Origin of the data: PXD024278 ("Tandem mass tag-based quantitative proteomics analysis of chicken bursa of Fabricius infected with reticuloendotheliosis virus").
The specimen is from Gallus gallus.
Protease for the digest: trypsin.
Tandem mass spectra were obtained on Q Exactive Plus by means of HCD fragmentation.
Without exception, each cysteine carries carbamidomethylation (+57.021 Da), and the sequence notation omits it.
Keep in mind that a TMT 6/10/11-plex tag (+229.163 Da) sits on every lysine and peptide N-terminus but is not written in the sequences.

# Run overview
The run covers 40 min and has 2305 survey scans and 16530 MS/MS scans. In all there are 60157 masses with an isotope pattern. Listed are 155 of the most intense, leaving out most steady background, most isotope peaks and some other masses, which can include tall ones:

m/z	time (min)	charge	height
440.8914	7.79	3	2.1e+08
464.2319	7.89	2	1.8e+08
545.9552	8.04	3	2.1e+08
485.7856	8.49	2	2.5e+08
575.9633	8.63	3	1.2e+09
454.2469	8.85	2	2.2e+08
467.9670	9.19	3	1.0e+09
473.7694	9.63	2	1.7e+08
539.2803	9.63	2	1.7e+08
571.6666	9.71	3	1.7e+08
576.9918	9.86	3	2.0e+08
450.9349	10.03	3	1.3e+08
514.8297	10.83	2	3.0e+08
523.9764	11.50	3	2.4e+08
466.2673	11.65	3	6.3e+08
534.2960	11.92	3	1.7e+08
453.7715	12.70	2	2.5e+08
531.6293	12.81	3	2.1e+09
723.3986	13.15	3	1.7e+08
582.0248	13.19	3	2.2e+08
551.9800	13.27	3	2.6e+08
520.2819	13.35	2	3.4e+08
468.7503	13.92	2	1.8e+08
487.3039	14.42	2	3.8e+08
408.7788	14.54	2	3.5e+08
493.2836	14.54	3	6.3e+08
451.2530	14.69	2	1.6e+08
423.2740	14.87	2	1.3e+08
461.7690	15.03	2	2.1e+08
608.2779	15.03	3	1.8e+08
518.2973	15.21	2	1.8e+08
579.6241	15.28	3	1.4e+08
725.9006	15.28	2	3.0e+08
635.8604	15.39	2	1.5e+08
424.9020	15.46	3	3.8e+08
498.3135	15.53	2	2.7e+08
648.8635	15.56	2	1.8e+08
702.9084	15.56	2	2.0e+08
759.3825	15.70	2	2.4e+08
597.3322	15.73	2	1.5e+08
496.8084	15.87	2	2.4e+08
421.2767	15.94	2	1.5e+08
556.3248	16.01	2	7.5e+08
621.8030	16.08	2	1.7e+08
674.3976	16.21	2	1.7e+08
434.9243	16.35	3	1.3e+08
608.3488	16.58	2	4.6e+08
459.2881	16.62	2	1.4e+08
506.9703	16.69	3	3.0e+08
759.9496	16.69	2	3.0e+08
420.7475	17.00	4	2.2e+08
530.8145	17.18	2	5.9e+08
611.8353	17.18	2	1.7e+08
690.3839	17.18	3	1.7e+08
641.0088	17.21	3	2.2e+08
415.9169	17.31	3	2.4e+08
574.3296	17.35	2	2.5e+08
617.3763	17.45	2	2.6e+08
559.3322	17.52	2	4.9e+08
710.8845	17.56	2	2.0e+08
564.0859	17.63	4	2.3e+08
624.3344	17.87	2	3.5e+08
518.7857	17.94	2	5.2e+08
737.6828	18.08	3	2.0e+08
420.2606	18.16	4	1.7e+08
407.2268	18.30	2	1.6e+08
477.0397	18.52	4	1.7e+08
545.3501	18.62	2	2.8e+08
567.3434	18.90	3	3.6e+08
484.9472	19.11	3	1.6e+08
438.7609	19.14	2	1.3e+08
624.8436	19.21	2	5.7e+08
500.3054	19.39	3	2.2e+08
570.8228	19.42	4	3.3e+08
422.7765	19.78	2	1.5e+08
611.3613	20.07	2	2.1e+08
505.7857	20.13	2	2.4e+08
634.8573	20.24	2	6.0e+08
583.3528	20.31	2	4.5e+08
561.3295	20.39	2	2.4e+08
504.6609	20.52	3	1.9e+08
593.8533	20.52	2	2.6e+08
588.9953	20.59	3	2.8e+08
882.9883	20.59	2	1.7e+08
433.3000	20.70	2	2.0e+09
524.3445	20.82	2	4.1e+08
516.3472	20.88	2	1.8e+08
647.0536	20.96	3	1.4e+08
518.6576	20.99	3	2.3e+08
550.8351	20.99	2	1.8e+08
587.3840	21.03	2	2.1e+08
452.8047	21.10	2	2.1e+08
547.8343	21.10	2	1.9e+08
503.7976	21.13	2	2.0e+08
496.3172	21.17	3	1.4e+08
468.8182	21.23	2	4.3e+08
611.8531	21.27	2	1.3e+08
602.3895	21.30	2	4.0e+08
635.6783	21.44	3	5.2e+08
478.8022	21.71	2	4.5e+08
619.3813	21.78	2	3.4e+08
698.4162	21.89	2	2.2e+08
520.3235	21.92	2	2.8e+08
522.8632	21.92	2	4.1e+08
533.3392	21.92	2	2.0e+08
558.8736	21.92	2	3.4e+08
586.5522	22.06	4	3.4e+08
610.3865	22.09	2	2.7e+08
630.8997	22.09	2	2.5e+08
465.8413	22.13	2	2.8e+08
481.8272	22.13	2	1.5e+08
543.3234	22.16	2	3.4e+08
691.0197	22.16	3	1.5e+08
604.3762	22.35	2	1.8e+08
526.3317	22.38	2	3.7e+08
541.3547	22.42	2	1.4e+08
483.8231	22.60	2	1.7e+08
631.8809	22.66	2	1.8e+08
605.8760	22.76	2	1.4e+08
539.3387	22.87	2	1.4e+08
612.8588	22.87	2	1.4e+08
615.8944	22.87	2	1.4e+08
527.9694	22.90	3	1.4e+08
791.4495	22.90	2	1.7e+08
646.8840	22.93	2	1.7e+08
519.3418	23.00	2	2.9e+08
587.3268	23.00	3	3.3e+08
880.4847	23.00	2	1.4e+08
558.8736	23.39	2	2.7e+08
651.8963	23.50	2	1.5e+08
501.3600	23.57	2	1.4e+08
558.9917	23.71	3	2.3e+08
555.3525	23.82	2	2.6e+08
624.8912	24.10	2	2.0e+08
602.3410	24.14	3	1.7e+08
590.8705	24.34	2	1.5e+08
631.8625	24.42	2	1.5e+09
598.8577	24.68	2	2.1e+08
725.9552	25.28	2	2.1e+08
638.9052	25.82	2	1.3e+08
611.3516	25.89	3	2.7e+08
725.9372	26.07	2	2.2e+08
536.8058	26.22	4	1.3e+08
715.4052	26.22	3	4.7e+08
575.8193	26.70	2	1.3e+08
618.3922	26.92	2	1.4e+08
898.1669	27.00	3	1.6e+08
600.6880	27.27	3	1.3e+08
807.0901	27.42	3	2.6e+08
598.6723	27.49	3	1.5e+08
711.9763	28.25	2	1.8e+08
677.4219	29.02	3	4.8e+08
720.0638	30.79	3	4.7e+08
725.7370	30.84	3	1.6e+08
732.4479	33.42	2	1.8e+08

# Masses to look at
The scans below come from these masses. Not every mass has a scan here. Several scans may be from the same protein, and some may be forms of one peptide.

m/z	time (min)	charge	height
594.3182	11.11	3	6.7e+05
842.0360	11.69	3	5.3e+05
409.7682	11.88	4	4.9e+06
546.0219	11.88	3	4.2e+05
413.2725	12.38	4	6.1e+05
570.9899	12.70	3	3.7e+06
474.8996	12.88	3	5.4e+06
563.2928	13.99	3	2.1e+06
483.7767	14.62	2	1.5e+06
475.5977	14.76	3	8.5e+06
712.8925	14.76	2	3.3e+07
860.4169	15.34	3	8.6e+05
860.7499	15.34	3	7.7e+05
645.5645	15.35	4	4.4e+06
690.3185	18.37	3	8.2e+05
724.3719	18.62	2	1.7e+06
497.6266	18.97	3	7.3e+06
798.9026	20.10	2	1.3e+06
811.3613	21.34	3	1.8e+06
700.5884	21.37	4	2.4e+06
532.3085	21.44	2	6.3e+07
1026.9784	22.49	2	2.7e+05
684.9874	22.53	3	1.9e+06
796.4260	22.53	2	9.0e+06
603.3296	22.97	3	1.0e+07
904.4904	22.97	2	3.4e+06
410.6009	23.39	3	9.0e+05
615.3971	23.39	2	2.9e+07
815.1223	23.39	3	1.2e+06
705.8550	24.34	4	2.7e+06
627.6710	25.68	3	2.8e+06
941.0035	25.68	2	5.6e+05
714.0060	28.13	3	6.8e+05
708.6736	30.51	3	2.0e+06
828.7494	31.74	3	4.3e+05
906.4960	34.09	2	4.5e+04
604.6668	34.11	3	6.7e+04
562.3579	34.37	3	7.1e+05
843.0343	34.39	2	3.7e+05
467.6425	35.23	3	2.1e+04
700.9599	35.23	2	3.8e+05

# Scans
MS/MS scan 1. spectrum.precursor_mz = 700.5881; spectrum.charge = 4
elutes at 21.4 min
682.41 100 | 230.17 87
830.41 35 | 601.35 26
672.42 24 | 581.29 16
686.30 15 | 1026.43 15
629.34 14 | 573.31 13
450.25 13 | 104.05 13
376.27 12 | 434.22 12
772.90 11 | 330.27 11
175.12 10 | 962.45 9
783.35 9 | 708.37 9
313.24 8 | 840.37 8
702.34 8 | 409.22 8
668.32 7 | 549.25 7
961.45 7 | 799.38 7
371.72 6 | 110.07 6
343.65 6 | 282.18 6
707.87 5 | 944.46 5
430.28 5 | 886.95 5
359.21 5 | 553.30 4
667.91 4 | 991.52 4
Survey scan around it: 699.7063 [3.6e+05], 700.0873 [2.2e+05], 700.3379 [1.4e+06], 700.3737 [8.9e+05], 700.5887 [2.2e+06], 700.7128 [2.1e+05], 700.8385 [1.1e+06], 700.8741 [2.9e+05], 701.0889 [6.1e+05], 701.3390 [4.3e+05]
Candidate sequences:
- GYMSN[Deamidated]GADIDECKVIHDVCR isolated at M+1 | 0.90
Labelled peaks: Imm-M 104.05 | Imm-H 110.07 | y1 175.12 | whole tag 230.17 | y5^2+ 343.65 | y3 434.22 | b2 450.25 | y4 549.25 | a3 553.30 | b3 581.29 | b4 668.32 | y5 686.30 | y9^2+ 708.37 | y10^2+ 772.90 | b5 783.35 | y6 799.38 | y11^2+ 830.41 | b6 840.37 | y12^2+ 886.95 | y13^2+ 944.46 | b8 1026.43

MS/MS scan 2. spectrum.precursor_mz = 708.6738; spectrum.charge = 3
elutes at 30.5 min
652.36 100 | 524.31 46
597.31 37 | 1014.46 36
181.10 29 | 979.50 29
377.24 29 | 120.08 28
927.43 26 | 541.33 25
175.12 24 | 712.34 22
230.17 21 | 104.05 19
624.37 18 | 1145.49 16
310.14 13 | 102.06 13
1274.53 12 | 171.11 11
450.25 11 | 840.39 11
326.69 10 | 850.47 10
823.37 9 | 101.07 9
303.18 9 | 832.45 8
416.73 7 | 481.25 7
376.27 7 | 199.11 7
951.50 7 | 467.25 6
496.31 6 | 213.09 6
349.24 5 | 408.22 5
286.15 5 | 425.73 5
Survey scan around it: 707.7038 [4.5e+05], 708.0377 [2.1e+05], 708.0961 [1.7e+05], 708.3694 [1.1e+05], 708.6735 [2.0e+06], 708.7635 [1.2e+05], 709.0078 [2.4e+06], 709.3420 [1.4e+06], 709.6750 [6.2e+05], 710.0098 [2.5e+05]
Candidate sequences:
- FFQPTEMSSQDFFQR | 0.99
Labelled peaks: Imm-Q 101.07 | Imm-E 102.06 | Imm-M 104.05 | Imm-F 120.08 | int PT-CO 171.11 | y1 175.12 | int PT-H2O 181.10 | int PT 199.11 | whole tag 230.17 | y2-NH3 286.15 | y2 303.18 | a1 349.24 | b1 377.24 | y3 450.25 | a2 496.31 | b2 524.31 | y4 597.31 | a3 624.37 | b3 652.36 | y5 712.34 | y6-NH3 823.37 | b5-H2O 832.45 | y6 840.39 | b5 850.47 | y7 927.43 | b6 979.50 | y8 1014.46 | y9 1145.49 | y10 1274.53

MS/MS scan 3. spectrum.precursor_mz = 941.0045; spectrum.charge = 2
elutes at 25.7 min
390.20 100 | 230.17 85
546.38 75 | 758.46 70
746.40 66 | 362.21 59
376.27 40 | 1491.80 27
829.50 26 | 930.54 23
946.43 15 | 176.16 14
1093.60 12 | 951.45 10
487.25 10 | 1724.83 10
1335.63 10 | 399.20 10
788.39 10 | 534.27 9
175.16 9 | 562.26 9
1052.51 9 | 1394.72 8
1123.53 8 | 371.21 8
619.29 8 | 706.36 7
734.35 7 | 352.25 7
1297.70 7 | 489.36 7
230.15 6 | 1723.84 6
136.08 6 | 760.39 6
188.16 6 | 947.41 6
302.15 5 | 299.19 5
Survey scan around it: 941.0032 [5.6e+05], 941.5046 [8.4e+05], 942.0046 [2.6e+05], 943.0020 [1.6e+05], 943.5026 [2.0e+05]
Candidate sequences:
- CPPGFYTAPDGLK | 0.99
Labelled peaks: Imm-Y 136.08 | whole tag 230.17 | int PGF 302.15 | a1 362.21 | y1 376.27 | b1 390.20 | int PPGF 399.20 | b2 487.25 | y2 489.36 | y3 546.38 | int PPGFY 562.26 | y12^2+ 746.40 | y5 758.46 | a5 760.39 | b5 788.39 | y6 829.50 | y7 930.54 | b6 951.45 | b7 1052.51 | y8 1093.60 | b8 1123.53 | y10 1297.70 | b10 1335.63 | y12 1491.80

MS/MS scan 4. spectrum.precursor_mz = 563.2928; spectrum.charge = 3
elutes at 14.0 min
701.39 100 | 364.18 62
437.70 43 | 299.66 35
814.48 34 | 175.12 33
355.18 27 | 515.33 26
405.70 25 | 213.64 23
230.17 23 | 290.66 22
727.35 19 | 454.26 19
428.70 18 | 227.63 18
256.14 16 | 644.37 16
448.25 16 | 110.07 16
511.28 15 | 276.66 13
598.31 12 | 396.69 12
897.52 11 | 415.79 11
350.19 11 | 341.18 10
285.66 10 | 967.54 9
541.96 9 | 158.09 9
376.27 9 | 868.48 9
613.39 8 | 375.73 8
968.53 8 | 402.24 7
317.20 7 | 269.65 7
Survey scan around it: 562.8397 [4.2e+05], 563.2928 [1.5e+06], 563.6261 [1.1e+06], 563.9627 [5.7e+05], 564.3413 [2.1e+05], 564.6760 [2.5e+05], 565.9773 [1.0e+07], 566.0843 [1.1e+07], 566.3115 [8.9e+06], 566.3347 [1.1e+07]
Candidate sequences:
- SHGSEM[Oxidation]IGELQVR | 0.99
Labelled peaks: Imm-H 110.07 | y1-NH3 158.09 | y1 175.12 | b2^2+ 227.63 | whole tag 230.17 | b3^2+ 256.14 | b4-H2O^2+ 290.66 | b4^2+ 299.66 | b1 317.20 | b5-H2O^2+ 355.18 | b5^2+ 364.18 | y3 402.24 | b6-H2O^2+ 428.70 | b6^2+ 437.70 | b2 454.26 | b3 511.28 | y4 515.33 | p-CH4SO^3+ 541.96 | b4 598.31 | y5 644.37 | y6 701.39 | b5 727.35 | y7 814.48 | y8-CH4SO 897.52

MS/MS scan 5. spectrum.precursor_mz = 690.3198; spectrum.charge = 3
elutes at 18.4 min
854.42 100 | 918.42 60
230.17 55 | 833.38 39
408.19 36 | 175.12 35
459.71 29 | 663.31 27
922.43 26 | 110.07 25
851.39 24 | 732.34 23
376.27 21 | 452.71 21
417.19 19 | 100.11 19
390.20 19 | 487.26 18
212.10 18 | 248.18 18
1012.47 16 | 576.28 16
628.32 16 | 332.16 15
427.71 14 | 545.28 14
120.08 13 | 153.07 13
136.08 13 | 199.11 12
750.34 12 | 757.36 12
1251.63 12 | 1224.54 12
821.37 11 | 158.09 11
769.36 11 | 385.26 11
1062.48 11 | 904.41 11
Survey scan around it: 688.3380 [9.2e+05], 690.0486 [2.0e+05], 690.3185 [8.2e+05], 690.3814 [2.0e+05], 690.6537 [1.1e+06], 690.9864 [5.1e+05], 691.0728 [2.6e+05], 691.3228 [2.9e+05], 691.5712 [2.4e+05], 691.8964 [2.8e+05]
Candidate sequences:
- CWSSTAASAPEM[Oxidation]CPIR | 0.99
Labelled peaks: y1-NH3 158.09 | y1 175.12 | whole tag 230.17 | y3 385.26 | b1 390.20 | y7-CH4SO^2+ 427.71 | y7^2+ 459.71 | y4 545.28 | b2 576.28 | y5-CH4SO 628.32 | b3 663.31 | b4-H2O 732.34 | b4 750.34 | y6-CH4SO 757.36 | y6 821.37 | b5-H2O 833.38 | b5 851.39 | y7-CH4SO 854.42 | b6-H2O 904.41 | y7 918.42 | b6 922.43 | b8-H2O 1062.48

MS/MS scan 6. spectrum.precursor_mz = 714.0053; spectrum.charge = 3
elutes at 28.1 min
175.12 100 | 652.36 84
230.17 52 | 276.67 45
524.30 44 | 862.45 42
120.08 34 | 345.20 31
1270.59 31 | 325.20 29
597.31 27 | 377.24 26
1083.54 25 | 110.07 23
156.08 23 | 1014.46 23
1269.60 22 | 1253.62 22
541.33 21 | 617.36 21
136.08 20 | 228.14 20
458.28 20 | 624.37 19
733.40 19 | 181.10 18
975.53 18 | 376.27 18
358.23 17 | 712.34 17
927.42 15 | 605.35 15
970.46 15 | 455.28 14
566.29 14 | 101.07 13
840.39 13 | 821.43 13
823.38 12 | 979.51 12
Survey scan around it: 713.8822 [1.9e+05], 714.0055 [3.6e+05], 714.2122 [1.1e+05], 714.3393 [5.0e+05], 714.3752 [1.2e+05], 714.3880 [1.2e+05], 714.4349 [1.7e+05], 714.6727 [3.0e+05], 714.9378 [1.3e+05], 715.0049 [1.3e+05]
Relative to scan 2, this peptide measures about 15.99 Da heavier. The peaks in common include that scan's b3, b6, y1, y4, y5, y6, y7 and y8.
Candidate sequences:
- FFQPTEM[Oxidation]SSQDFFQR | 0.99
Labelled peaks: Imm-Q 101.07 | Imm-F 120.08 | y1 175.12 | whole tag 230.17 | b1 377.24 | b2 524.30 | y4 597.31 | a3 624.37 | b3 652.36 | y5 712.34 | y6 840.39 | y7 927.42 | b6 979.51 | y8 1014.46
Likely co-fragmented peptide: DIFQEIYDR, 2+, precursor 714.37. Ions: b2 458.28 | y4 566.29 | b3 605.35 | b4 733.40 | b5 862.45 | y7 970.46 | b6 975.53 | y8 1083.54 | b8 1253.62

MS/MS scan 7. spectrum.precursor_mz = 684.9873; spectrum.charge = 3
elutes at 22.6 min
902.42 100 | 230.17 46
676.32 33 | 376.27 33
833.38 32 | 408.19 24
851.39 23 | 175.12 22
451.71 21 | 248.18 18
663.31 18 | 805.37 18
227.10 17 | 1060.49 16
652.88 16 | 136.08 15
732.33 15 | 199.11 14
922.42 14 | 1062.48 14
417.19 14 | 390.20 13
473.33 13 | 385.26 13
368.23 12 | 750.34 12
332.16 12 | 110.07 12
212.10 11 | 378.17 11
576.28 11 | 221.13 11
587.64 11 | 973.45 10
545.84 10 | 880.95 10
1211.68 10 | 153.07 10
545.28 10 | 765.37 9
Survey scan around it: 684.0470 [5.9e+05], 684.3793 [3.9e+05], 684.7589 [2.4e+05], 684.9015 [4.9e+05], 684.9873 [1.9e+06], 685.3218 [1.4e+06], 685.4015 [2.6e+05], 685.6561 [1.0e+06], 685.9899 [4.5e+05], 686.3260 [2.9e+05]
Relative to scan 5, this peptide measures about 16.00 Da lighter. The peaks in common include scan 5's b2, b3, b4, b5, b6, y1, y3 and y4. Moved by the same mass, divided by the ion's charge: that scan's y6 to 805.37, y7 to 902.42, y7^2+ to 451.71.
Candidate sequences:
- CWSSTAASAPEMCPIR | 0.99
Labelled peaks: y1 175.12 | int PE-CO 199.11 | int PE 227.10 | whole tag 230.17 | y3-NH3 368.23 | y3 385.26 | b1 390.20 | y7^2+ 451.71 | y4 545.28 | b2 576.28 | b3 663.31 | y5 676.32 | b4-H2O 732.33 | b4 750.34 | y6 805.37 | b5-H2O 833.38 | b5 851.39 | y7 902.42 | b6 922.42 | y8 973.45 | y9 1060.49 | b8-H2O 1062.48

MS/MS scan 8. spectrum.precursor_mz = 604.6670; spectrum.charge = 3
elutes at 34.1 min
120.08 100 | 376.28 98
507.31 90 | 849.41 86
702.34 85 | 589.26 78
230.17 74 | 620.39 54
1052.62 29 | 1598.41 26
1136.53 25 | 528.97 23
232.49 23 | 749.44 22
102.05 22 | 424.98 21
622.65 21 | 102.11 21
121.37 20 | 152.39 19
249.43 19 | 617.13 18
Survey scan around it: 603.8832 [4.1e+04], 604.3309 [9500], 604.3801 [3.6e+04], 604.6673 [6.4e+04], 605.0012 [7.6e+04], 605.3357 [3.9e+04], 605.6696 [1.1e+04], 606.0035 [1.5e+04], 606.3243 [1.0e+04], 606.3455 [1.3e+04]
Candidate sequences:
- EDDIFLTELMK | 0.99
Labelled peaks: Imm-E 102.05 | Imm-F 120.08 | whole tag 230.17 | y1 376.28 | y2 507.31 | b3 589.26 | y3 620.39 | b4 702.34 | y4 749.44 | b5 849.41

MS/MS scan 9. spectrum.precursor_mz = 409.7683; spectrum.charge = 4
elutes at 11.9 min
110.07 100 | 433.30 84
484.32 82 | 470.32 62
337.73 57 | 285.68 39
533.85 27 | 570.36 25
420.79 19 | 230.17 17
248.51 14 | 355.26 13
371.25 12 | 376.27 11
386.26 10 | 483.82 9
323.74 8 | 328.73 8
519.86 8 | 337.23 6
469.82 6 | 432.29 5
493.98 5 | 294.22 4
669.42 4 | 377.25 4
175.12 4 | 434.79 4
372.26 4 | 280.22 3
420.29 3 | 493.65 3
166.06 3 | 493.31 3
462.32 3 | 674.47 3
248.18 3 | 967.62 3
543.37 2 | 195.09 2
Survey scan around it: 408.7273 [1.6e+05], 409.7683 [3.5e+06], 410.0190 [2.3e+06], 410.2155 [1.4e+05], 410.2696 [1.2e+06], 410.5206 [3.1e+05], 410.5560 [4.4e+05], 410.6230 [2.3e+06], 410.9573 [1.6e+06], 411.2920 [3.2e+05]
Candidate sequences:
- KSPPVVHGK | 0.99
Labelled peaks: Imm-H 110.07 | int HG 195.09 | whole tag 230.17 | y3^2+ 285.68 | b1^2+ 294.22 | b2-H2O^2+ 328.73 | b2^2+ 337.73 | y1 376.27 | b3-H2O^2+ 377.25 | b3^2+ 386.26 | y2 433.30 | b4^2+ 434.79 | b5^2+ 484.32 | b6^2+ 533.85 | y3 570.36 | y4 669.42 | b5 967.62

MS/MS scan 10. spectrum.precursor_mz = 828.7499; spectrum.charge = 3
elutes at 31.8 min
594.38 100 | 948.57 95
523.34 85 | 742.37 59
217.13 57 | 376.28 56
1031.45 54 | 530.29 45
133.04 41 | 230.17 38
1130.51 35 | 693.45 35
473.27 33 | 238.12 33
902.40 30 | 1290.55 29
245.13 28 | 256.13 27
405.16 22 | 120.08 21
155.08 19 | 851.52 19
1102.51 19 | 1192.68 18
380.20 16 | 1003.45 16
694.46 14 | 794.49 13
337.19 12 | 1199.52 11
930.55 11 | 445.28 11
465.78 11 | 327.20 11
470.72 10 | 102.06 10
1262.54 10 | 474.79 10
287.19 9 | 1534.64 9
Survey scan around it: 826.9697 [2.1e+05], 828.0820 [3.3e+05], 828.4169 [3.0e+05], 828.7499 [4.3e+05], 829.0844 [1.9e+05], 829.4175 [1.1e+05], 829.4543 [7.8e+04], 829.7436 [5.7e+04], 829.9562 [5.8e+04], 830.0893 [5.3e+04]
Candidate sequences:
- GWGPN[Deamidated]CEVCPFPGTVAFK isolated at M+2 | 0.90
Labelled peaks: Imm-E 102.06 | Imm-F 120.08 | Imm-C(cam) 133.04 | int GP 155.08 | int PF-CO 217.13 | whole tag 230.17 | int PGT-H2O 238.12 | int PF 245.13 | int PGT 256.13 | b1 287.19 | y1 376.28 | int CPF 405.16 | a2 445.28 | y7-H2O^2+ 465.78 | b2 473.27 | y7^2+ 474.79 | y2 523.34 | b3 530.29 | y3 594.38 | y4 693.45 | b5 742.37 | y5 794.49 | y6 851.52 | b6 902.40 | y7-H2O 930.55 | y7 948.57 | a7 1003.45 | b7 1031.45 | a8 1102.51 | b8 1130.51 | a9 1262.54 | b9 1290.55

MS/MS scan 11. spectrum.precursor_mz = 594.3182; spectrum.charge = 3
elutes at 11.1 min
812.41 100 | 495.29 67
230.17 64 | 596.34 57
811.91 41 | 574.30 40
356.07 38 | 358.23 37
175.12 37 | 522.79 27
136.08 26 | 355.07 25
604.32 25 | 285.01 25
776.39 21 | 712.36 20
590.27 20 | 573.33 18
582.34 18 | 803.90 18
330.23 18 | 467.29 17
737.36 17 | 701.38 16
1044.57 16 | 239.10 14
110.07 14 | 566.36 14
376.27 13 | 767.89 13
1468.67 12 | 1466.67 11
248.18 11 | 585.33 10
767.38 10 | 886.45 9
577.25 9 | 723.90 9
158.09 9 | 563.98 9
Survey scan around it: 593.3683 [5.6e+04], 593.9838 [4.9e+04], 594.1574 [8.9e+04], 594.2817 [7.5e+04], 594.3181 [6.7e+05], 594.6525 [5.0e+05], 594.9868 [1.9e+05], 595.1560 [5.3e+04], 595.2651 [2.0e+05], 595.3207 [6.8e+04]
Candidate sequences:
- QSEYPKPSACR | 0.99
Labelled peaks: Imm-Y 136.08 | y1-NH3 158.09 | y1 175.12 | whole tag 230.17 | a1 330.23 | b1 358.23 | y7^2+ 522.79 | b3 574.30 | y5 590.27 | b6^2+ 596.34 | y8^2+ 604.32 | y10^2+ 712.36 | b9^2+ 723.90 | b4 737.36 | y7 1044.57

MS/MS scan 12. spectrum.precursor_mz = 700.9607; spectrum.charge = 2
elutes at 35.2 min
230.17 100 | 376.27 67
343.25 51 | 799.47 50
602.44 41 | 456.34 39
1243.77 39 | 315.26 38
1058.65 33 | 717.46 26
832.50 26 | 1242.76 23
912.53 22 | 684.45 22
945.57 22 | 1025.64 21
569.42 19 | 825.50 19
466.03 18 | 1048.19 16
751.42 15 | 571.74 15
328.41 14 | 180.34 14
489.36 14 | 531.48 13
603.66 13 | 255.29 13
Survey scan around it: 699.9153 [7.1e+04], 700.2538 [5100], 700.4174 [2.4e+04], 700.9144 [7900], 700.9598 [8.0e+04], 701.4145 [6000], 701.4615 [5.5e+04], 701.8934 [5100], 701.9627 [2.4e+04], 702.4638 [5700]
Candidate sequences:
- ILLDDLLK | 0.99
Labelled peaks: whole tag 230.17 | a1 315.26 | b1 343.25 | y1 376.27 | b2 456.34 | y2 489.36 | b3 569.42 | y3 602.44 | b4 684.45 | y4 717.46 | b5 799.47 | y5 832.50 | y6 945.57 | b7 1025.64 | y7 1058.65

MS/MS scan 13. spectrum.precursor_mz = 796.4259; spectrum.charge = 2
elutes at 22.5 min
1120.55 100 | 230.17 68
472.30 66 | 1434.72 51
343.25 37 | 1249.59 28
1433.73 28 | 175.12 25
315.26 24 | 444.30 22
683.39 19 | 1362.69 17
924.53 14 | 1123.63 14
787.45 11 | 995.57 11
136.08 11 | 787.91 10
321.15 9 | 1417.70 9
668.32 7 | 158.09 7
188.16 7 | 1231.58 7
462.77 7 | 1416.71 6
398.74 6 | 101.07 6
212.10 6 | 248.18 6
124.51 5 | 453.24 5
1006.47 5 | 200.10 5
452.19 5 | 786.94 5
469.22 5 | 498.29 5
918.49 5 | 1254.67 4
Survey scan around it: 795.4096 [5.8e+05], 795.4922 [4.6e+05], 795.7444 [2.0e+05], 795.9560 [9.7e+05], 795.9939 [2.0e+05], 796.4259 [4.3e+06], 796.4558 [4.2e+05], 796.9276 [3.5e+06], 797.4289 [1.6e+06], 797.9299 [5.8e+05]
Candidate sequences:
- LEPNLQAQMYR | 0.99
Labelled peaks: Imm-Q 101.07 | Imm-Y 136.08 | y1-NH3 158.09 | y1 175.12 | int QA 200.10 | int PN 212.10 | whole tag 230.17 | a1 315.26 | y2-NH3 321.15 | b1 343.25 | a2 444.30 | y3-NH3 452.19 | int PNLQ 453.24 | y3 469.22 | b2 472.30 | y5 668.32 | b4 683.39 | p-NH3^2+ 787.91 | b6 924.53 | b7 995.57 | y8-NH3 1006.47 | y9 1120.55 | b8 1123.63 | y10-H2O 1231.58 | y10 1249.59 | b9 1254.67

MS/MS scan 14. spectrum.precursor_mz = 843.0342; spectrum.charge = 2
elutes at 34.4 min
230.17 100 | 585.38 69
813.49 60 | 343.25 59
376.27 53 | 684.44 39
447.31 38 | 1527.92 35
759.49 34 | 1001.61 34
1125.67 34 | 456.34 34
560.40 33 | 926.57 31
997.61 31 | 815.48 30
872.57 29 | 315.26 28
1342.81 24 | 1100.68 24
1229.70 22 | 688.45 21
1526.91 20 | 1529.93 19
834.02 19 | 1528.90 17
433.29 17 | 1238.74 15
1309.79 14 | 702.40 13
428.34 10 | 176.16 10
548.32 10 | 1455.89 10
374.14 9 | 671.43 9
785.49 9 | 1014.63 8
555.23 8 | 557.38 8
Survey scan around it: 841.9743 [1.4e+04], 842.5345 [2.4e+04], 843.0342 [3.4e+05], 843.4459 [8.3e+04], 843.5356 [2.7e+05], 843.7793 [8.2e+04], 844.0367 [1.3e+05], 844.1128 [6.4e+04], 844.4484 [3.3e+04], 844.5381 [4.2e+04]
Candidate sequences:
- LLEVELAQLAK | 0.99
Labelled peaks: whole tag 230.17 | a1 315.26 | b1 343.25 | y1 376.27 | a2 428.34 | y2 447.31 | b2 456.34 | a3 557.38 | y3 560.40 | b3 585.38 | y4-NH3 671.43 | b4 684.44 | y4 688.45 | y5 759.49 | a5 785.49 | b5 813.49 | p-H2O^2+ 834.02 | y6 872.57 | b6 926.57 | b7 997.61 | y7 1001.61 | y8 1100.68 | b8 1125.67 | b9 1238.74 | b10 1309.79 | y10 1342.81

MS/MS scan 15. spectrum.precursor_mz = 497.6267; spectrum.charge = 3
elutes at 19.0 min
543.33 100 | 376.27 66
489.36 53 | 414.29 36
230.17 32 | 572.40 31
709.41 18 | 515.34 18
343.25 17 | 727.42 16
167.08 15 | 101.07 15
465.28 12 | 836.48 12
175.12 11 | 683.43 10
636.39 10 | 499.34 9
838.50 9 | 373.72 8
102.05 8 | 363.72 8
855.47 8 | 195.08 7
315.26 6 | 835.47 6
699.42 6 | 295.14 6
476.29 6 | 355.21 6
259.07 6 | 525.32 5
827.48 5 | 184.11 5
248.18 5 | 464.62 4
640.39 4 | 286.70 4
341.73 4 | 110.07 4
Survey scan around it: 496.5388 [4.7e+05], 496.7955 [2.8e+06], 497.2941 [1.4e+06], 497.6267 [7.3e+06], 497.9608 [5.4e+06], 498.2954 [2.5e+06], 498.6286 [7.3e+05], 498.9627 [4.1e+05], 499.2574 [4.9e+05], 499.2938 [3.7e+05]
Candidate sequences:
- LAEPSQM[Oxidation]LK | 0.99
Labelled peaks: Imm-Q 101.07 | Imm-E 102.05 | whole tag 230.17 | a1 315.26 | b1 343.25 | y1 376.27 | b2 414.29 | p-CH4SO^3+ 476.29 | y2 489.36 | a3 515.34 | b3-H2O 525.32 | b3 543.33 | y3-CH4SO 572.40 | y3 636.39 | b4 640.39 | a5 699.42 | b5-H2O 709.41 | b5 727.42 | a6 827.48 | b6 855.47

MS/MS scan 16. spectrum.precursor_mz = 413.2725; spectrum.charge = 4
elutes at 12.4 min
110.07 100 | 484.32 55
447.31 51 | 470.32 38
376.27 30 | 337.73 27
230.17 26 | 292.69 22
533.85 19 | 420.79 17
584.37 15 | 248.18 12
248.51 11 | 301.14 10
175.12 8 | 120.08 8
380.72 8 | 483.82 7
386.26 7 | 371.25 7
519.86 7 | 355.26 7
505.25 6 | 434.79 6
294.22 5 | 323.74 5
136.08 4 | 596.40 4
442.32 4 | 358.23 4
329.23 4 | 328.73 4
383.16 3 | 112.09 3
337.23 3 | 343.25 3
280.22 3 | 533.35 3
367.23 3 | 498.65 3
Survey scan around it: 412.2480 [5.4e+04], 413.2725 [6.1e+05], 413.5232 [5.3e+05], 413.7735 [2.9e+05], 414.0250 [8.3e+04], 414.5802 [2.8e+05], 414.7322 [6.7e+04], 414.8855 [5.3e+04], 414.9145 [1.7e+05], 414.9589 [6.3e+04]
Candidate sequences:
- KSPPVVHAK | 0.99
Labelled peaks: Imm-H 110.07 | whole tag 230.17 | y3^2+ 292.69 | b1^2+ 294.22 | b2-H2O^2+ 328.73 | b2^2+ 337.73 | y1 376.27 | b3^2+ 386.26 | b4^2+ 434.79 | y2 447.31 | b5^2+ 484.32 | b6^2+ 533.85 | y3 584.37

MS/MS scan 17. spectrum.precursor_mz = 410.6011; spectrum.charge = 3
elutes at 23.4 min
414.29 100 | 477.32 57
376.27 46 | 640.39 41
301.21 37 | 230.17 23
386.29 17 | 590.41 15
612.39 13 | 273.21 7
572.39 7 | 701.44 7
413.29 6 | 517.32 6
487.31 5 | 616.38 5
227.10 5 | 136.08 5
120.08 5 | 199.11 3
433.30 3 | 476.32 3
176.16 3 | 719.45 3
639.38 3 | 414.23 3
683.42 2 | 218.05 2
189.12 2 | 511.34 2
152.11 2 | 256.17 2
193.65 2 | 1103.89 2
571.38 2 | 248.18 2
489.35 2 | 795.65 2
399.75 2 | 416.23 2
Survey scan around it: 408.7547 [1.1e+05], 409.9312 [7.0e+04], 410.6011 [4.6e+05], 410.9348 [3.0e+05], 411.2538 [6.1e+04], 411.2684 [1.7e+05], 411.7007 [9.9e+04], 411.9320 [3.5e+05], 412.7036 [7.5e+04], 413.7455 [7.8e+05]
Candidate sequences:
- AIPELTK | 0.99
Labelled peaks: int PE-CO 199.11 | int PE 227.10 | whole tag 230.17 | a1 273.21 | b1 301.21 | y1 376.27 | a2 386.29 | y5-H2O^2+ 399.75 | b2 414.29 | y2 477.32 | b3 511.34 | y3-H2O 572.39 | y3 590.41 | a4 612.39 | b4 640.39 | y4-H2O 701.44 | y4 719.45

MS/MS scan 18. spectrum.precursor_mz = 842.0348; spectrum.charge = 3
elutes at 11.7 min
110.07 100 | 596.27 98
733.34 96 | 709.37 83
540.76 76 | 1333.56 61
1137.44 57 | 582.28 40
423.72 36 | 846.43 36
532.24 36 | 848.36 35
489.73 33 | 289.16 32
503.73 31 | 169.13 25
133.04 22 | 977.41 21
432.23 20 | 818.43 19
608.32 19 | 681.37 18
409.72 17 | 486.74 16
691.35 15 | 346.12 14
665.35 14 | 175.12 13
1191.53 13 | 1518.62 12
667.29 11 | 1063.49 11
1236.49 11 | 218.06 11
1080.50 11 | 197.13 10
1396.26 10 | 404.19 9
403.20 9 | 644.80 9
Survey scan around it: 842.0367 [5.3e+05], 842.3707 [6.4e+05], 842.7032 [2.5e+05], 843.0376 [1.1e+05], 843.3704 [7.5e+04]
Candidate sequences:
- GYTGTHCGQPVCEN[Deamidated]GCLNGGR | 0.98
Labelled peaks: Imm-H 110.07 | Imm-C(cam) 133.04 | int PV-CO 169.13 | y1 175.12 | int PV 197.13 | int CG 218.06 | y3 289.16 | int CGQ 346.12 | y4 403.20 | b6^2+ 423.72 | b7^2+ 503.73 | b8^2+ 532.24 | b9^2+ 596.27 | b4 608.32 | b10^2+ 644.80 | y12^2+ 667.29 | a5 681.37 | b5-H2O 691.35 | b5 709.37 | y7 733.34 | b6 846.43 | y8 848.36 | y9 977.41 | b8 1063.49 | y10 1137.44 | b9 1191.53 | y12 1333.56

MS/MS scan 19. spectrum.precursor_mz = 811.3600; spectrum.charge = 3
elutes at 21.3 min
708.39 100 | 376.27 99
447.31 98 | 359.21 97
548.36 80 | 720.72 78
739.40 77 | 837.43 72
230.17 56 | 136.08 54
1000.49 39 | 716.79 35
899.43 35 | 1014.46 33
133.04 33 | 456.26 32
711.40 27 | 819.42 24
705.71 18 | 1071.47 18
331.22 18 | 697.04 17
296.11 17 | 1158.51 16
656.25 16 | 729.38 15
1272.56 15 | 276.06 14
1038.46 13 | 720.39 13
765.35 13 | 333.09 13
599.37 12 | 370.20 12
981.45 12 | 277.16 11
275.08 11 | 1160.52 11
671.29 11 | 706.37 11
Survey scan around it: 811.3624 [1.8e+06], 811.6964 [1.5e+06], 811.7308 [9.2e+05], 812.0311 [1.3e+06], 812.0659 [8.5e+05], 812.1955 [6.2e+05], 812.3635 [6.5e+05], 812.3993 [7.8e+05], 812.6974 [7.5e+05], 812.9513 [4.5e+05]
Candidate sequences:
- EPPWCDGSNCYECTAK | 0.99
Labelled peaks: Imm-C(cam) 133.04 | Imm-Y 136.08 | whole tag 230.17 | int NC 275.08 | int CD 276.06 | a1 331.22 | int CDG 333.09 | b1 359.21 | y1 376.27 | y2 447.31 | b2 456.26 | y3 548.36 | int PPWCD 656.25 | y4 708.39 | a4 711.40 | b4 739.40 | y5-H2O 819.42 | y5 837.43 | b5 899.43 | y6 1000.49 | b6 1014.46 | b7 1071.47 | b8 1158.51 | y7 1160.52 | b9 1272.56

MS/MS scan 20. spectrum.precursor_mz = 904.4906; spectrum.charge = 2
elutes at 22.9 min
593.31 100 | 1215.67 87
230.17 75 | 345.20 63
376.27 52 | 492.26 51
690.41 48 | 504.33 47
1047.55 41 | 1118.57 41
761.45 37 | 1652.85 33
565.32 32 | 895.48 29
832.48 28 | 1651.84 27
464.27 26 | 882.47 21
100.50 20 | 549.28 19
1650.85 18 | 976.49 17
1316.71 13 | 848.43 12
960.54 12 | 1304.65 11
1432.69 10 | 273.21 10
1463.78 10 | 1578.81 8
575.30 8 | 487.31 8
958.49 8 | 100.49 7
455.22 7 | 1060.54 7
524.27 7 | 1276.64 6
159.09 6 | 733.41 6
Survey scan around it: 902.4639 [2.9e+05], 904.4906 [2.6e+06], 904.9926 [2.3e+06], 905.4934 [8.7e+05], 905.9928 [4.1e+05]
Candidate sequences:
- DFTPASQAAWQK | 0.99
Labelled peaks: Imm-W 159.09 | whole tag 230.17 | b1 345.20 | y1 376.27 | int PASQA 455.22 | a2 464.27 | y2-NH3 487.31 | b2 492.26 | y2 504.33 | a3 565.32 | b3-H2O 575.30 | b3 593.31 | y3 690.41 | y4 761.45 | y5 832.48 | b6 848.43 | p-H2O^2+ 895.48 | b7-H2O 958.49 | y6 960.54 | b7 976.49 | b9 1118.57 | y9 1215.67 | b10 1304.65 | y10 1316.71 | b11 1432.69 | y11 1463.78

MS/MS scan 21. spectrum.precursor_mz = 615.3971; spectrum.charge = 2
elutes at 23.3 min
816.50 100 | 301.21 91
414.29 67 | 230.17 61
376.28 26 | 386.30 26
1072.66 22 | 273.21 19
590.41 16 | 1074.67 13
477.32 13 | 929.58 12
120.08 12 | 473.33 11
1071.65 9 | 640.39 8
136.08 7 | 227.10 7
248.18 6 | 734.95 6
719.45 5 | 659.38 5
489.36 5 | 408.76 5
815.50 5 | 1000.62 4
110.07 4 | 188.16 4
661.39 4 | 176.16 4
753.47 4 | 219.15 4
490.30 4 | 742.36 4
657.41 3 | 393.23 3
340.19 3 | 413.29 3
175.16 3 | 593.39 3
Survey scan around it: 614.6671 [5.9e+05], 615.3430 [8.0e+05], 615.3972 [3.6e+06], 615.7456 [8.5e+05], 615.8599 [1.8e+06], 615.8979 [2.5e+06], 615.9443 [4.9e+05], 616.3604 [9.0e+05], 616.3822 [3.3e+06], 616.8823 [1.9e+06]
Same neutral mass as scan 17, at another charge and at about the same time. Shared peaks include that scan's b1, b2, b4, y1, y2, y3 and y4.
Candidate sequences:
- AIPELTK | 0.99
Labelled peaks: int PE 227.10 | whole tag 230.17 | a1 273.21 | b1 301.21 | int IPE 340.19 | y1 376.28 | a2 386.30 | y5^2+ 408.76 | b2 414.29 | y2 477.32 | y3 590.41 | b4 640.39 | y4 719.45 | b5 753.47 | y5 816.50 | y6 929.58

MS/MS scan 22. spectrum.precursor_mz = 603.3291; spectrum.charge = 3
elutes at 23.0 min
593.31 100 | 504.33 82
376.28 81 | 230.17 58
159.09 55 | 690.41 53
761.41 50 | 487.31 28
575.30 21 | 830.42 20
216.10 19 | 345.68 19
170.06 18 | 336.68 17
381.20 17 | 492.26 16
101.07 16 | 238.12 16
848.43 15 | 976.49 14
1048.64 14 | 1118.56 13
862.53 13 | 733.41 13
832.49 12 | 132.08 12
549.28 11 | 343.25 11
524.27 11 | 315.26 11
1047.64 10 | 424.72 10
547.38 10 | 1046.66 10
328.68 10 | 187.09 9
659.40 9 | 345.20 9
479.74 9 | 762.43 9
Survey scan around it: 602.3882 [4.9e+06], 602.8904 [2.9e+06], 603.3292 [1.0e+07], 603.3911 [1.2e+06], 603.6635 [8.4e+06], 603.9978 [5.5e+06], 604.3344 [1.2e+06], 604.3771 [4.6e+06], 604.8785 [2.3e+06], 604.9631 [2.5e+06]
The same neutral mass as scan 20, in a different charge state and at about the same time. Recurring here: scan 20's b3, b6, b7, b9, y1, y2, y3 and y5.
Candidate sequences:
- DFTPASQAAWQK | 0.99
Labelled peaks: Imm-Q 101.07 | Imm-W 159.09 | int SQ 216.10 | whole tag 230.17 | b1 345.20 | y1 376.28 | y2-NH3 487.31 | b2 492.26 | y2 504.33 | b3-H2O 575.30 | b3 593.31 | y3 690.41 | a5 733.41 | b5 761.41 | b6-H2O 830.42 | y5 832.49 | b6 848.43 | b7 976.49 | b9 1118.56

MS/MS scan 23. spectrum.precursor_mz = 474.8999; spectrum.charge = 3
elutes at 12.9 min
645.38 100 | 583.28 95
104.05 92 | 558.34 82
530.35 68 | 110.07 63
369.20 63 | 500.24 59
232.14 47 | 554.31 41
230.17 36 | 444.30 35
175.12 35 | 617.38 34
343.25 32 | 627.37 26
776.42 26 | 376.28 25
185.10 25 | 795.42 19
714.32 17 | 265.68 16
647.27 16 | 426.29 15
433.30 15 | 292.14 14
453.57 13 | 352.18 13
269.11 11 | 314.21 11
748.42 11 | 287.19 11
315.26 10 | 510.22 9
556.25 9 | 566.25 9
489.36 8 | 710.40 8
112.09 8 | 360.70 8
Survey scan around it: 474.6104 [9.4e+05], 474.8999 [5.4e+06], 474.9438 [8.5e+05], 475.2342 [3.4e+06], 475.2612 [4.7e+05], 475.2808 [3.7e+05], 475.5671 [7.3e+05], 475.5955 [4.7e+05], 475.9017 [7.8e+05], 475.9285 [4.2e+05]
Candidate sequences: not identified

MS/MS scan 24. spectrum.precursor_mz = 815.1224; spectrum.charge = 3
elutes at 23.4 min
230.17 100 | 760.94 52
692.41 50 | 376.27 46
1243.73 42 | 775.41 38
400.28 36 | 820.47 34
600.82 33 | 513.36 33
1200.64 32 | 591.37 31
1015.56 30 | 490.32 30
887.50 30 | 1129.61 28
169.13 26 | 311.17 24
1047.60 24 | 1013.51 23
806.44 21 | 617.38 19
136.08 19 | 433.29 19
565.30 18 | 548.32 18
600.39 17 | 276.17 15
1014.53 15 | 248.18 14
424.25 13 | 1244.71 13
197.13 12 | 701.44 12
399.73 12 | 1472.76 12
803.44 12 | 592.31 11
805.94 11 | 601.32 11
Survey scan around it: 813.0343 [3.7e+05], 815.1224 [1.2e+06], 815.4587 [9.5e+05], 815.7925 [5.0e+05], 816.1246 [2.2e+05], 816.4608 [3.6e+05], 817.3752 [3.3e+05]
Candidate sequences:
- AVLSTDAQNAPVNLQTTNK | 0.99
Labelled peaks: int PV-CO 169.13 | int PV 197.13 | whole tag 230.17 | int PVN 311.17 | y1 376.27 | b2 400.28 | int PVNL 424.25 | y2 490.32 | b3 513.36 | y3 591.37 | b4 600.39 | y4 692.41 | b5 701.44 | y5-NH3 803.44 | y13-NH3^2+ 805.94 | y13-NH3^2+ 13C 806.44 | y5 820.47 | b7 887.50 | b8 1015.56 | y7 1047.60 | b9 1129.61 | b10 1200.64 | y9 1243.73

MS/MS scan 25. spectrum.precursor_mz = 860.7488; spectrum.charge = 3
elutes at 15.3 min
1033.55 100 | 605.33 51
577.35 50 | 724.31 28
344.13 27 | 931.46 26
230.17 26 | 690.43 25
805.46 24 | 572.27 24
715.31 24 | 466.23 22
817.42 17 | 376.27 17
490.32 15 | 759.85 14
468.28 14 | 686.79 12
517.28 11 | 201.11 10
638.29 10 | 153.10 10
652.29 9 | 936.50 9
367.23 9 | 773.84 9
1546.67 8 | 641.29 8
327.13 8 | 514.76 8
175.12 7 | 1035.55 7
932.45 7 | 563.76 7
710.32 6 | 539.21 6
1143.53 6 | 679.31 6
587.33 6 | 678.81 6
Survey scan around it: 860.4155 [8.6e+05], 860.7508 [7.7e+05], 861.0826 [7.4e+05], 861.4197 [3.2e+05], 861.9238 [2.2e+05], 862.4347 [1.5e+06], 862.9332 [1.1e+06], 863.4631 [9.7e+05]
Candidate sequences:
- HTHPDNPDCSGVPMDISNK isolated at M+1 | 0.99
Labelled peaks: whole tag 230.17 | int PDN 327.13 | int PMD 344.13 | b1 367.23 | y1 376.27 | b6^2+ 466.23 | b2 468.28 | y2 490.32 | b7^2+ 514.76 | y7^2+ 517.28 | int PDNPD 539.21 | b8-NH3^2+ 563.76 | b8^2+ 572.27 | y3 577.35 | b3-H2O 587.33 | b3 605.33 | b9^2+ 652.29 | b10-H2O^2+ 686.79 | y4 690.43 | b11-H2O^2+ 715.31 | b11^2+ 724.31 | b12^2+ 773.84 | y5 805.46 | b5 817.42 | b6 931.46 | y6 936.50 | y7 1033.55 | b8 1143.53

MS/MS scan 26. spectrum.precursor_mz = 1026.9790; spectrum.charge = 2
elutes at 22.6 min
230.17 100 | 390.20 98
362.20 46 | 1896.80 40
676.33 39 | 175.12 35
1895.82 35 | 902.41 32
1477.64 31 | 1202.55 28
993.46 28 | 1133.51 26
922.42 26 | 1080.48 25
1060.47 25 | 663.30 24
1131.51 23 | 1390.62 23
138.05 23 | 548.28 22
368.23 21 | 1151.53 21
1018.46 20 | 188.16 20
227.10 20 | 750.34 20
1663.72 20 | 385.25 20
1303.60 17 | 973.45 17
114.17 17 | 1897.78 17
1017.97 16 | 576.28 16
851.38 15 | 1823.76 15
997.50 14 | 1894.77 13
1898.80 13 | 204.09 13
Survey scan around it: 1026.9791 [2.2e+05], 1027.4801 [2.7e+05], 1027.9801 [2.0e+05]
Same neutral mass as scan 7, in a different charge state and at about the same time. The peaks in common include that scan's b5, b6, y1, y3, y5, y7, y8 and y9.
Candidate sequences:
- CWSSTAASAPEMCPIR | 0.99
Labelled peaks: y1 175.12 | int PE 227.10 | whole tag 230.17 | a1 362.20 | y3-NH3 368.23 | y3 385.25 | b1 390.20 | a2 548.28 | b2 576.28 | b3 663.30 | y5 676.33 | b4 750.34 | b5 851.38 | y7 902.41 | b6 922.42 | y8 973.45 | b7 993.46 | p-H2O^2+ 1017.97 | p-NH3^2+ 1018.46 | y9 1060.47 | b8 1080.48 | y10 1131.51 | b9-H2O 1133.51 | b9 1151.53 | y11 1202.55 | y12 1303.60 | y13 1390.62 | y14 1477.64 | y15 1663.72

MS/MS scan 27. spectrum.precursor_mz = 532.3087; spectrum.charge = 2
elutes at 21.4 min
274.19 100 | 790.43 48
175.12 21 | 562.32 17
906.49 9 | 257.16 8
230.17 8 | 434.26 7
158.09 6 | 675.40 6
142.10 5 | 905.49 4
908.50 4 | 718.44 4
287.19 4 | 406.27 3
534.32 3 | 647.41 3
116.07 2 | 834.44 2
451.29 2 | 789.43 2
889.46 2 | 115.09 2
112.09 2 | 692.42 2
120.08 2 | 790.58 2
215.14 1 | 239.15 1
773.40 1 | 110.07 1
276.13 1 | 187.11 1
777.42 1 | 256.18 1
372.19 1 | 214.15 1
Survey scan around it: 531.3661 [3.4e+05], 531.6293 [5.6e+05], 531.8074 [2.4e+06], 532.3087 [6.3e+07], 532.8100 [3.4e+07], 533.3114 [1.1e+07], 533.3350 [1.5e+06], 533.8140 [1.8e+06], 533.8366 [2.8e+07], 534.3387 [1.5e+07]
Candidate sequences:
- GFQLDVR | 0.99
Labelled peaks: Imm-R-NH3 112.09 | Imm-F 120.08 | y1-NH3 158.09 | y1 175.12 | whole tag 230.17 | y2-H2O 256.18 | y2-NH3 257.16 | y2 274.19 | int FQ 276.13 | b1 287.19 | y3-NH3 372.19 | a2 406.27 | b2 434.26 | a3 534.32 | b3 562.32 | a4 647.41 | b4 675.40 | b5-NH3 773.40 | y6 777.42 | b5 790.43

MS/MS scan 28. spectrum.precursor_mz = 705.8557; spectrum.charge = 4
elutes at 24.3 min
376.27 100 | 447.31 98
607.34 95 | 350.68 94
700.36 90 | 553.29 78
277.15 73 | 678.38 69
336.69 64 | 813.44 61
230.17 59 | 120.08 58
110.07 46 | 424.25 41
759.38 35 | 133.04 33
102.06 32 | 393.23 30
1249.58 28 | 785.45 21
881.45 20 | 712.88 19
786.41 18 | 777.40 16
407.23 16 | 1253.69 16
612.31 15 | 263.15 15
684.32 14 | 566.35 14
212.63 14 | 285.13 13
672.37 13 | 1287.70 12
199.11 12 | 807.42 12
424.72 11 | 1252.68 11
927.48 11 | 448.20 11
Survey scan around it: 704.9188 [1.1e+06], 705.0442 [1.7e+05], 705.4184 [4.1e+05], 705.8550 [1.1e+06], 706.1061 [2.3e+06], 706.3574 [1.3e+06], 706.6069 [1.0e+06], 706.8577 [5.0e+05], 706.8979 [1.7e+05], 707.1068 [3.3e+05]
Candidate sequences:
- GHEFIPTIYHFPANCEACAK | 0.99
Labelled peaks: Imm-E 102.06 | Imm-H 110.07 | Imm-F 120.08 | Imm-C(cam) 133.04 | int PT 199.11 | b2^2+ 212.63 | whole tag 230.17 | b3^2+ 277.15 | int HF 285.13 | b4^2+ 350.68 | y1 376.27 | b5^2+ 407.23 | b2 424.25 | y2 447.31 | int YHF 448.20 | b3 553.29 | y3 607.34 | int PTIYH 612.31 | a4 672.37 | y4 678.38 | b4 700.36 | b10^2+ 712.88 | int PTIYHF 759.38 | b11-H2O^2+ 777.40 | a5 785.45 | b11^2+ 786.41 | y5 807.42 | b5 813.44 | b14^2+ 927.48 | y9 1249.58 | b9 1287.70

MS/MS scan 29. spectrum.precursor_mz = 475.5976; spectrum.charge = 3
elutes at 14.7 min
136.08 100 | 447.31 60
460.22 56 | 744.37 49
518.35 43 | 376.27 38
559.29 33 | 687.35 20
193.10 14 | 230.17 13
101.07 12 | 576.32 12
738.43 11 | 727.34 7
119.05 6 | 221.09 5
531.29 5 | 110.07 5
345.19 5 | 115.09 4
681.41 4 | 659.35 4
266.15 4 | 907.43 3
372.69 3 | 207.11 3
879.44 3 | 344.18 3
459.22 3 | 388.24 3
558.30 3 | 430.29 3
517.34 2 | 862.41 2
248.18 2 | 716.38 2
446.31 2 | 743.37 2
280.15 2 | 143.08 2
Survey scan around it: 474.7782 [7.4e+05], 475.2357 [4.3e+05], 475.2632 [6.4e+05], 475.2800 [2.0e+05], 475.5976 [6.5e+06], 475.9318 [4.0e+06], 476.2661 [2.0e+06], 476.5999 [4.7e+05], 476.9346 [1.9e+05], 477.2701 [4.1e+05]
Candidate sequences:
- DDVQGYAAK | 0.99
Labelled peaks: Imm-Q 101.07 | int AA-CO 115.09 | Imm-Y 136.08 | int AA 143.08 | int GY-CO 193.10 | int GY 221.09 | whole tag 230.17 | b1 345.19 | y1 376.27 | y2-NH3 430.29 | y2 447.31 | b2 460.22 | y3 518.35 | a3 531.29 | b3 559.29 | a4 659.35 | y4 681.41 | b4 687.35 | a5 716.38 | b5-NH3 727.34 | y5 738.43 | b5 744.37 | a6 879.44 | b6 907.43

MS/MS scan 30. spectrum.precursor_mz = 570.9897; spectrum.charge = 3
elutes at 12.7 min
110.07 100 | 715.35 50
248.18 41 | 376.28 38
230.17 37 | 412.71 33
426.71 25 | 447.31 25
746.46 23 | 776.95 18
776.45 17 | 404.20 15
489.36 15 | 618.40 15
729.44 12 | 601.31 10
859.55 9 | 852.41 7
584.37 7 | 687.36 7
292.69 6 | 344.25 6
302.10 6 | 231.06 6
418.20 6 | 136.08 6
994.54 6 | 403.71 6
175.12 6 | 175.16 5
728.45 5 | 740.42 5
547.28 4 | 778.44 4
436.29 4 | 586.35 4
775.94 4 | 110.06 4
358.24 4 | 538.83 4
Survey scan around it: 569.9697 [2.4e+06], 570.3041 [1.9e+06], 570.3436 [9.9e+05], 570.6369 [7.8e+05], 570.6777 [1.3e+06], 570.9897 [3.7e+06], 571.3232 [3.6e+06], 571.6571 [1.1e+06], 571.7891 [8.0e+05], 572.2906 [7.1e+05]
Candidate sequences:
- QENNHLQEIK | 0.99
Labelled peaks: Imm-H 110.07 | whole tag 230.17 | y1 376.28 | b5-NH3^2+ 418.20 | b5^2+ 426.71 | y2 489.36 | b7^2+ 547.28 | b3 601.31 | y3 618.40 | a4 687.36 | b4 715.35 | y4-H2O 728.45 | y4-NH3 729.44 | y4 746.46 | b5 852.41 | y5 859.55

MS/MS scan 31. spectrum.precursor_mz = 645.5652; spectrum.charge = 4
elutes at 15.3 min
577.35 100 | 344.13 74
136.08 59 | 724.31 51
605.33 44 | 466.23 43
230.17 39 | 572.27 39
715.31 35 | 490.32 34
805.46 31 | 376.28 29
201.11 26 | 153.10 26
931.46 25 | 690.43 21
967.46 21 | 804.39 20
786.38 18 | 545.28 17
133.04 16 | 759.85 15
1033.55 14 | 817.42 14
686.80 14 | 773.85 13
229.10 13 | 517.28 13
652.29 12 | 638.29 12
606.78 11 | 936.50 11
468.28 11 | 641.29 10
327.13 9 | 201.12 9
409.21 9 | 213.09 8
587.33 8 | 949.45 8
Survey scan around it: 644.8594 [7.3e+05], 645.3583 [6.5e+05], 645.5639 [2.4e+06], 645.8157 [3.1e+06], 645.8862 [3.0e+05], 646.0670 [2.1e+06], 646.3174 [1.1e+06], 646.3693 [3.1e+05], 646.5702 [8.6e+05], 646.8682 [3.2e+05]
Candidate sequences:
- HTHPDNPDCSGVPMDISNK | 0.99
Labelled peaks: Imm-C(cam) 133.04 | int PM-CO 201.11 | int IS 201.12 | int PD 213.09 | int PM 229.10 | whole tag 230.17 | int PDN 327.13 | int PMD 344.13 | y1 376.28 | b5^2+ 409.21 | b6^2+ 466.23 | b2 468.28 | y2 490.32 | y7^2+ 517.28 | b8^2+ 572.27 | y3 577.35 | b3-H2O 587.33 | b3 605.33 | b9^2+ 652.29 | b10-H2O^2+ 686.80 | y4 690.43 | b11-H2O^2+ 715.31 | b11^2+ 724.31 | b12^2+ 773.85 | y5 805.46 | b5 817.42 | b6 931.46 | y6 936.50 | y7 1033.55

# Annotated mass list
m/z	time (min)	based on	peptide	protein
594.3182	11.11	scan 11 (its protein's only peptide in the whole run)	QSEYPKPSACR	CDKN1B (rests on one peptide)
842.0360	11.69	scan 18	GYTGTHCGQPVCEN[Deamidated]GCLNGGR	FBN1
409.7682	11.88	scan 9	KSPPVVHGK	Ovocalyxin-32 (Q90YI1)
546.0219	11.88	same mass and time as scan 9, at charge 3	KSPPVVHGK	Ovocalyxin-32 (Q90YI1)
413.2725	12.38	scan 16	KSPPVVHAK	a variant or close relative of Ovocalyxin-32 (Q90YI1)
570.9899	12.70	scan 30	QENNHLQEIK	a variant or close relative of ROCK1
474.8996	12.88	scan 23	no label	-
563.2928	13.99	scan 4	SHGSEM[Oxidation]IGELQVR	ROCK1
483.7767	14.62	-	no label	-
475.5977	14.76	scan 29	DDVQGYAAK	AP-2 complex subunit alpha (Q5F3T4)
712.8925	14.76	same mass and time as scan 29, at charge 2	DDVQGYAAK	AP-2 complex subunit alpha (Q5F3T4)
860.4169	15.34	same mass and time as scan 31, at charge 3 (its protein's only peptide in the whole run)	HTHPDNPDCSGVPMDISNK	TM9SF2 (rests on one peptide)
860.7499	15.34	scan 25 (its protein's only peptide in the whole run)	HTHPDNPDCSGVPMDISNK isolated at M+1	TM9SF2 (rests on one peptide)
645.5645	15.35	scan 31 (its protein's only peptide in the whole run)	HTHPDNPDCSGVPMDISNK	TM9SF2 (rests on one peptide)
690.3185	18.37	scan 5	CWSSTAASAPEM[Oxidation]CPIR	FBN1
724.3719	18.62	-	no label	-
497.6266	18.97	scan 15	LAEPSQM[Oxidation]LK	JUP
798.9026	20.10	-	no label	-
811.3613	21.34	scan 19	EPPWCDGSNCYECTAK	ANKFY1
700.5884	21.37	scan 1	GYMSN[Deamidated]GADIDECKVIHDVCR isolated at M+1	FBN1
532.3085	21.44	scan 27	GFQLDVR	FBN1
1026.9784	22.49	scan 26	CWSSTAASAPEMCPIR	FBN1
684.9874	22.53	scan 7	CWSSTAASAPEMCPIR	FBN1
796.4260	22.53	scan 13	LEPNLQAQMYR	AP-2 complex subunit alpha (Q5F3T4)
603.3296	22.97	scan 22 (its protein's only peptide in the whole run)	DFTPASQAAWQK	HBE1 (or a close relative) (rests on one peptide)
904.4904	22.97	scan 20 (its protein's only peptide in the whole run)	DFTPASQAAWQK	HBE1 (or a close relative) (rests on one peptide)
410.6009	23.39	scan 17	AIPELTK	JUP
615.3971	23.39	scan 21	AIPELTK	JUP
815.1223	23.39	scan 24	AVLSTDAQNAPVNLQTTNK	PHF21A
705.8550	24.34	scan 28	GHEFIPTIYHFPANCEACAK	ROCK1
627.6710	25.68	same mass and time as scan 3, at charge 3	CPPGFYTAPDGLK	FBN1
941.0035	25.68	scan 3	CPPGFYTAPDGLK	FBN1
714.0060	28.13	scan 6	FFQPTEM[Oxidation]SSQDFFQR	AP-2 complex subunit alpha (Q5F3T4)
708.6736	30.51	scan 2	FFQPTEMSSQDFFQR	AP-2 complex subunit alpha (Q5F3T4)
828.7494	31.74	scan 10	GWGPN[Deamidated]CEVCPFPGTVAFK isolated at M+2	FBN1
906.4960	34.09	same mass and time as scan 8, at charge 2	EDDIFLTELMK	ANKFY1
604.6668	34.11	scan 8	EDDIFLTELMK	ANKFY1
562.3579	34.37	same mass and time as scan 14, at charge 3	LLEVELAQLAK	ROCK1
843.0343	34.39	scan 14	LLEVELAQLAK	ROCK1
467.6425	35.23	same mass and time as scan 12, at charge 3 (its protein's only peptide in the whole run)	ILLDDLLK	LRRK2 (rests on one peptide)
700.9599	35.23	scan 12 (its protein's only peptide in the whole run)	ILLDDLLK	LRRK2 (rests on one peptide)

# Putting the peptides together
- Scans 1, 3, 5, 7, 10, 18, 26 and 27: 6 peptides of Fibrillin-1 (FBN1, A0A8V0ZDK1). These scans cover residues 142-162, 318-330, 368-383, 478-484, 2368-2385 and 2393-2412 of its 2869 residues.
- Scans 2, 6, 13 and 29: 3 peptides of AP-2 complex subunit alpha (RCJMB04_7j8, Q5F3T4). These scans cover residues 472-480, 825-839 and 906-916 of its 938 residues.
- Scans 4, 14, 28 and 30: 4 peptides of Rho-associated protein kinase (ROCK1, A0A8V0XRE1) or of its close relatives.
- Scans 8 and 19: 2 peptides of Ankyrin repeat and FYVE domain containing 1 (ANKFY1, A0A8V1AMB3). These scans cover residues 130-140 and 1099-1114 of its 1167 residues.
- Scans 9 and 16: 2 peptides of Ovocalyxin-32 (Q90YI1) or of its close relatives.
- Scans 15, 17 and 21: 2 peptides of Junction plakoglobin (JUP, A0A8V0ZIZ1). These scans cover residues 117-125 and 144-150 of its 807 residues.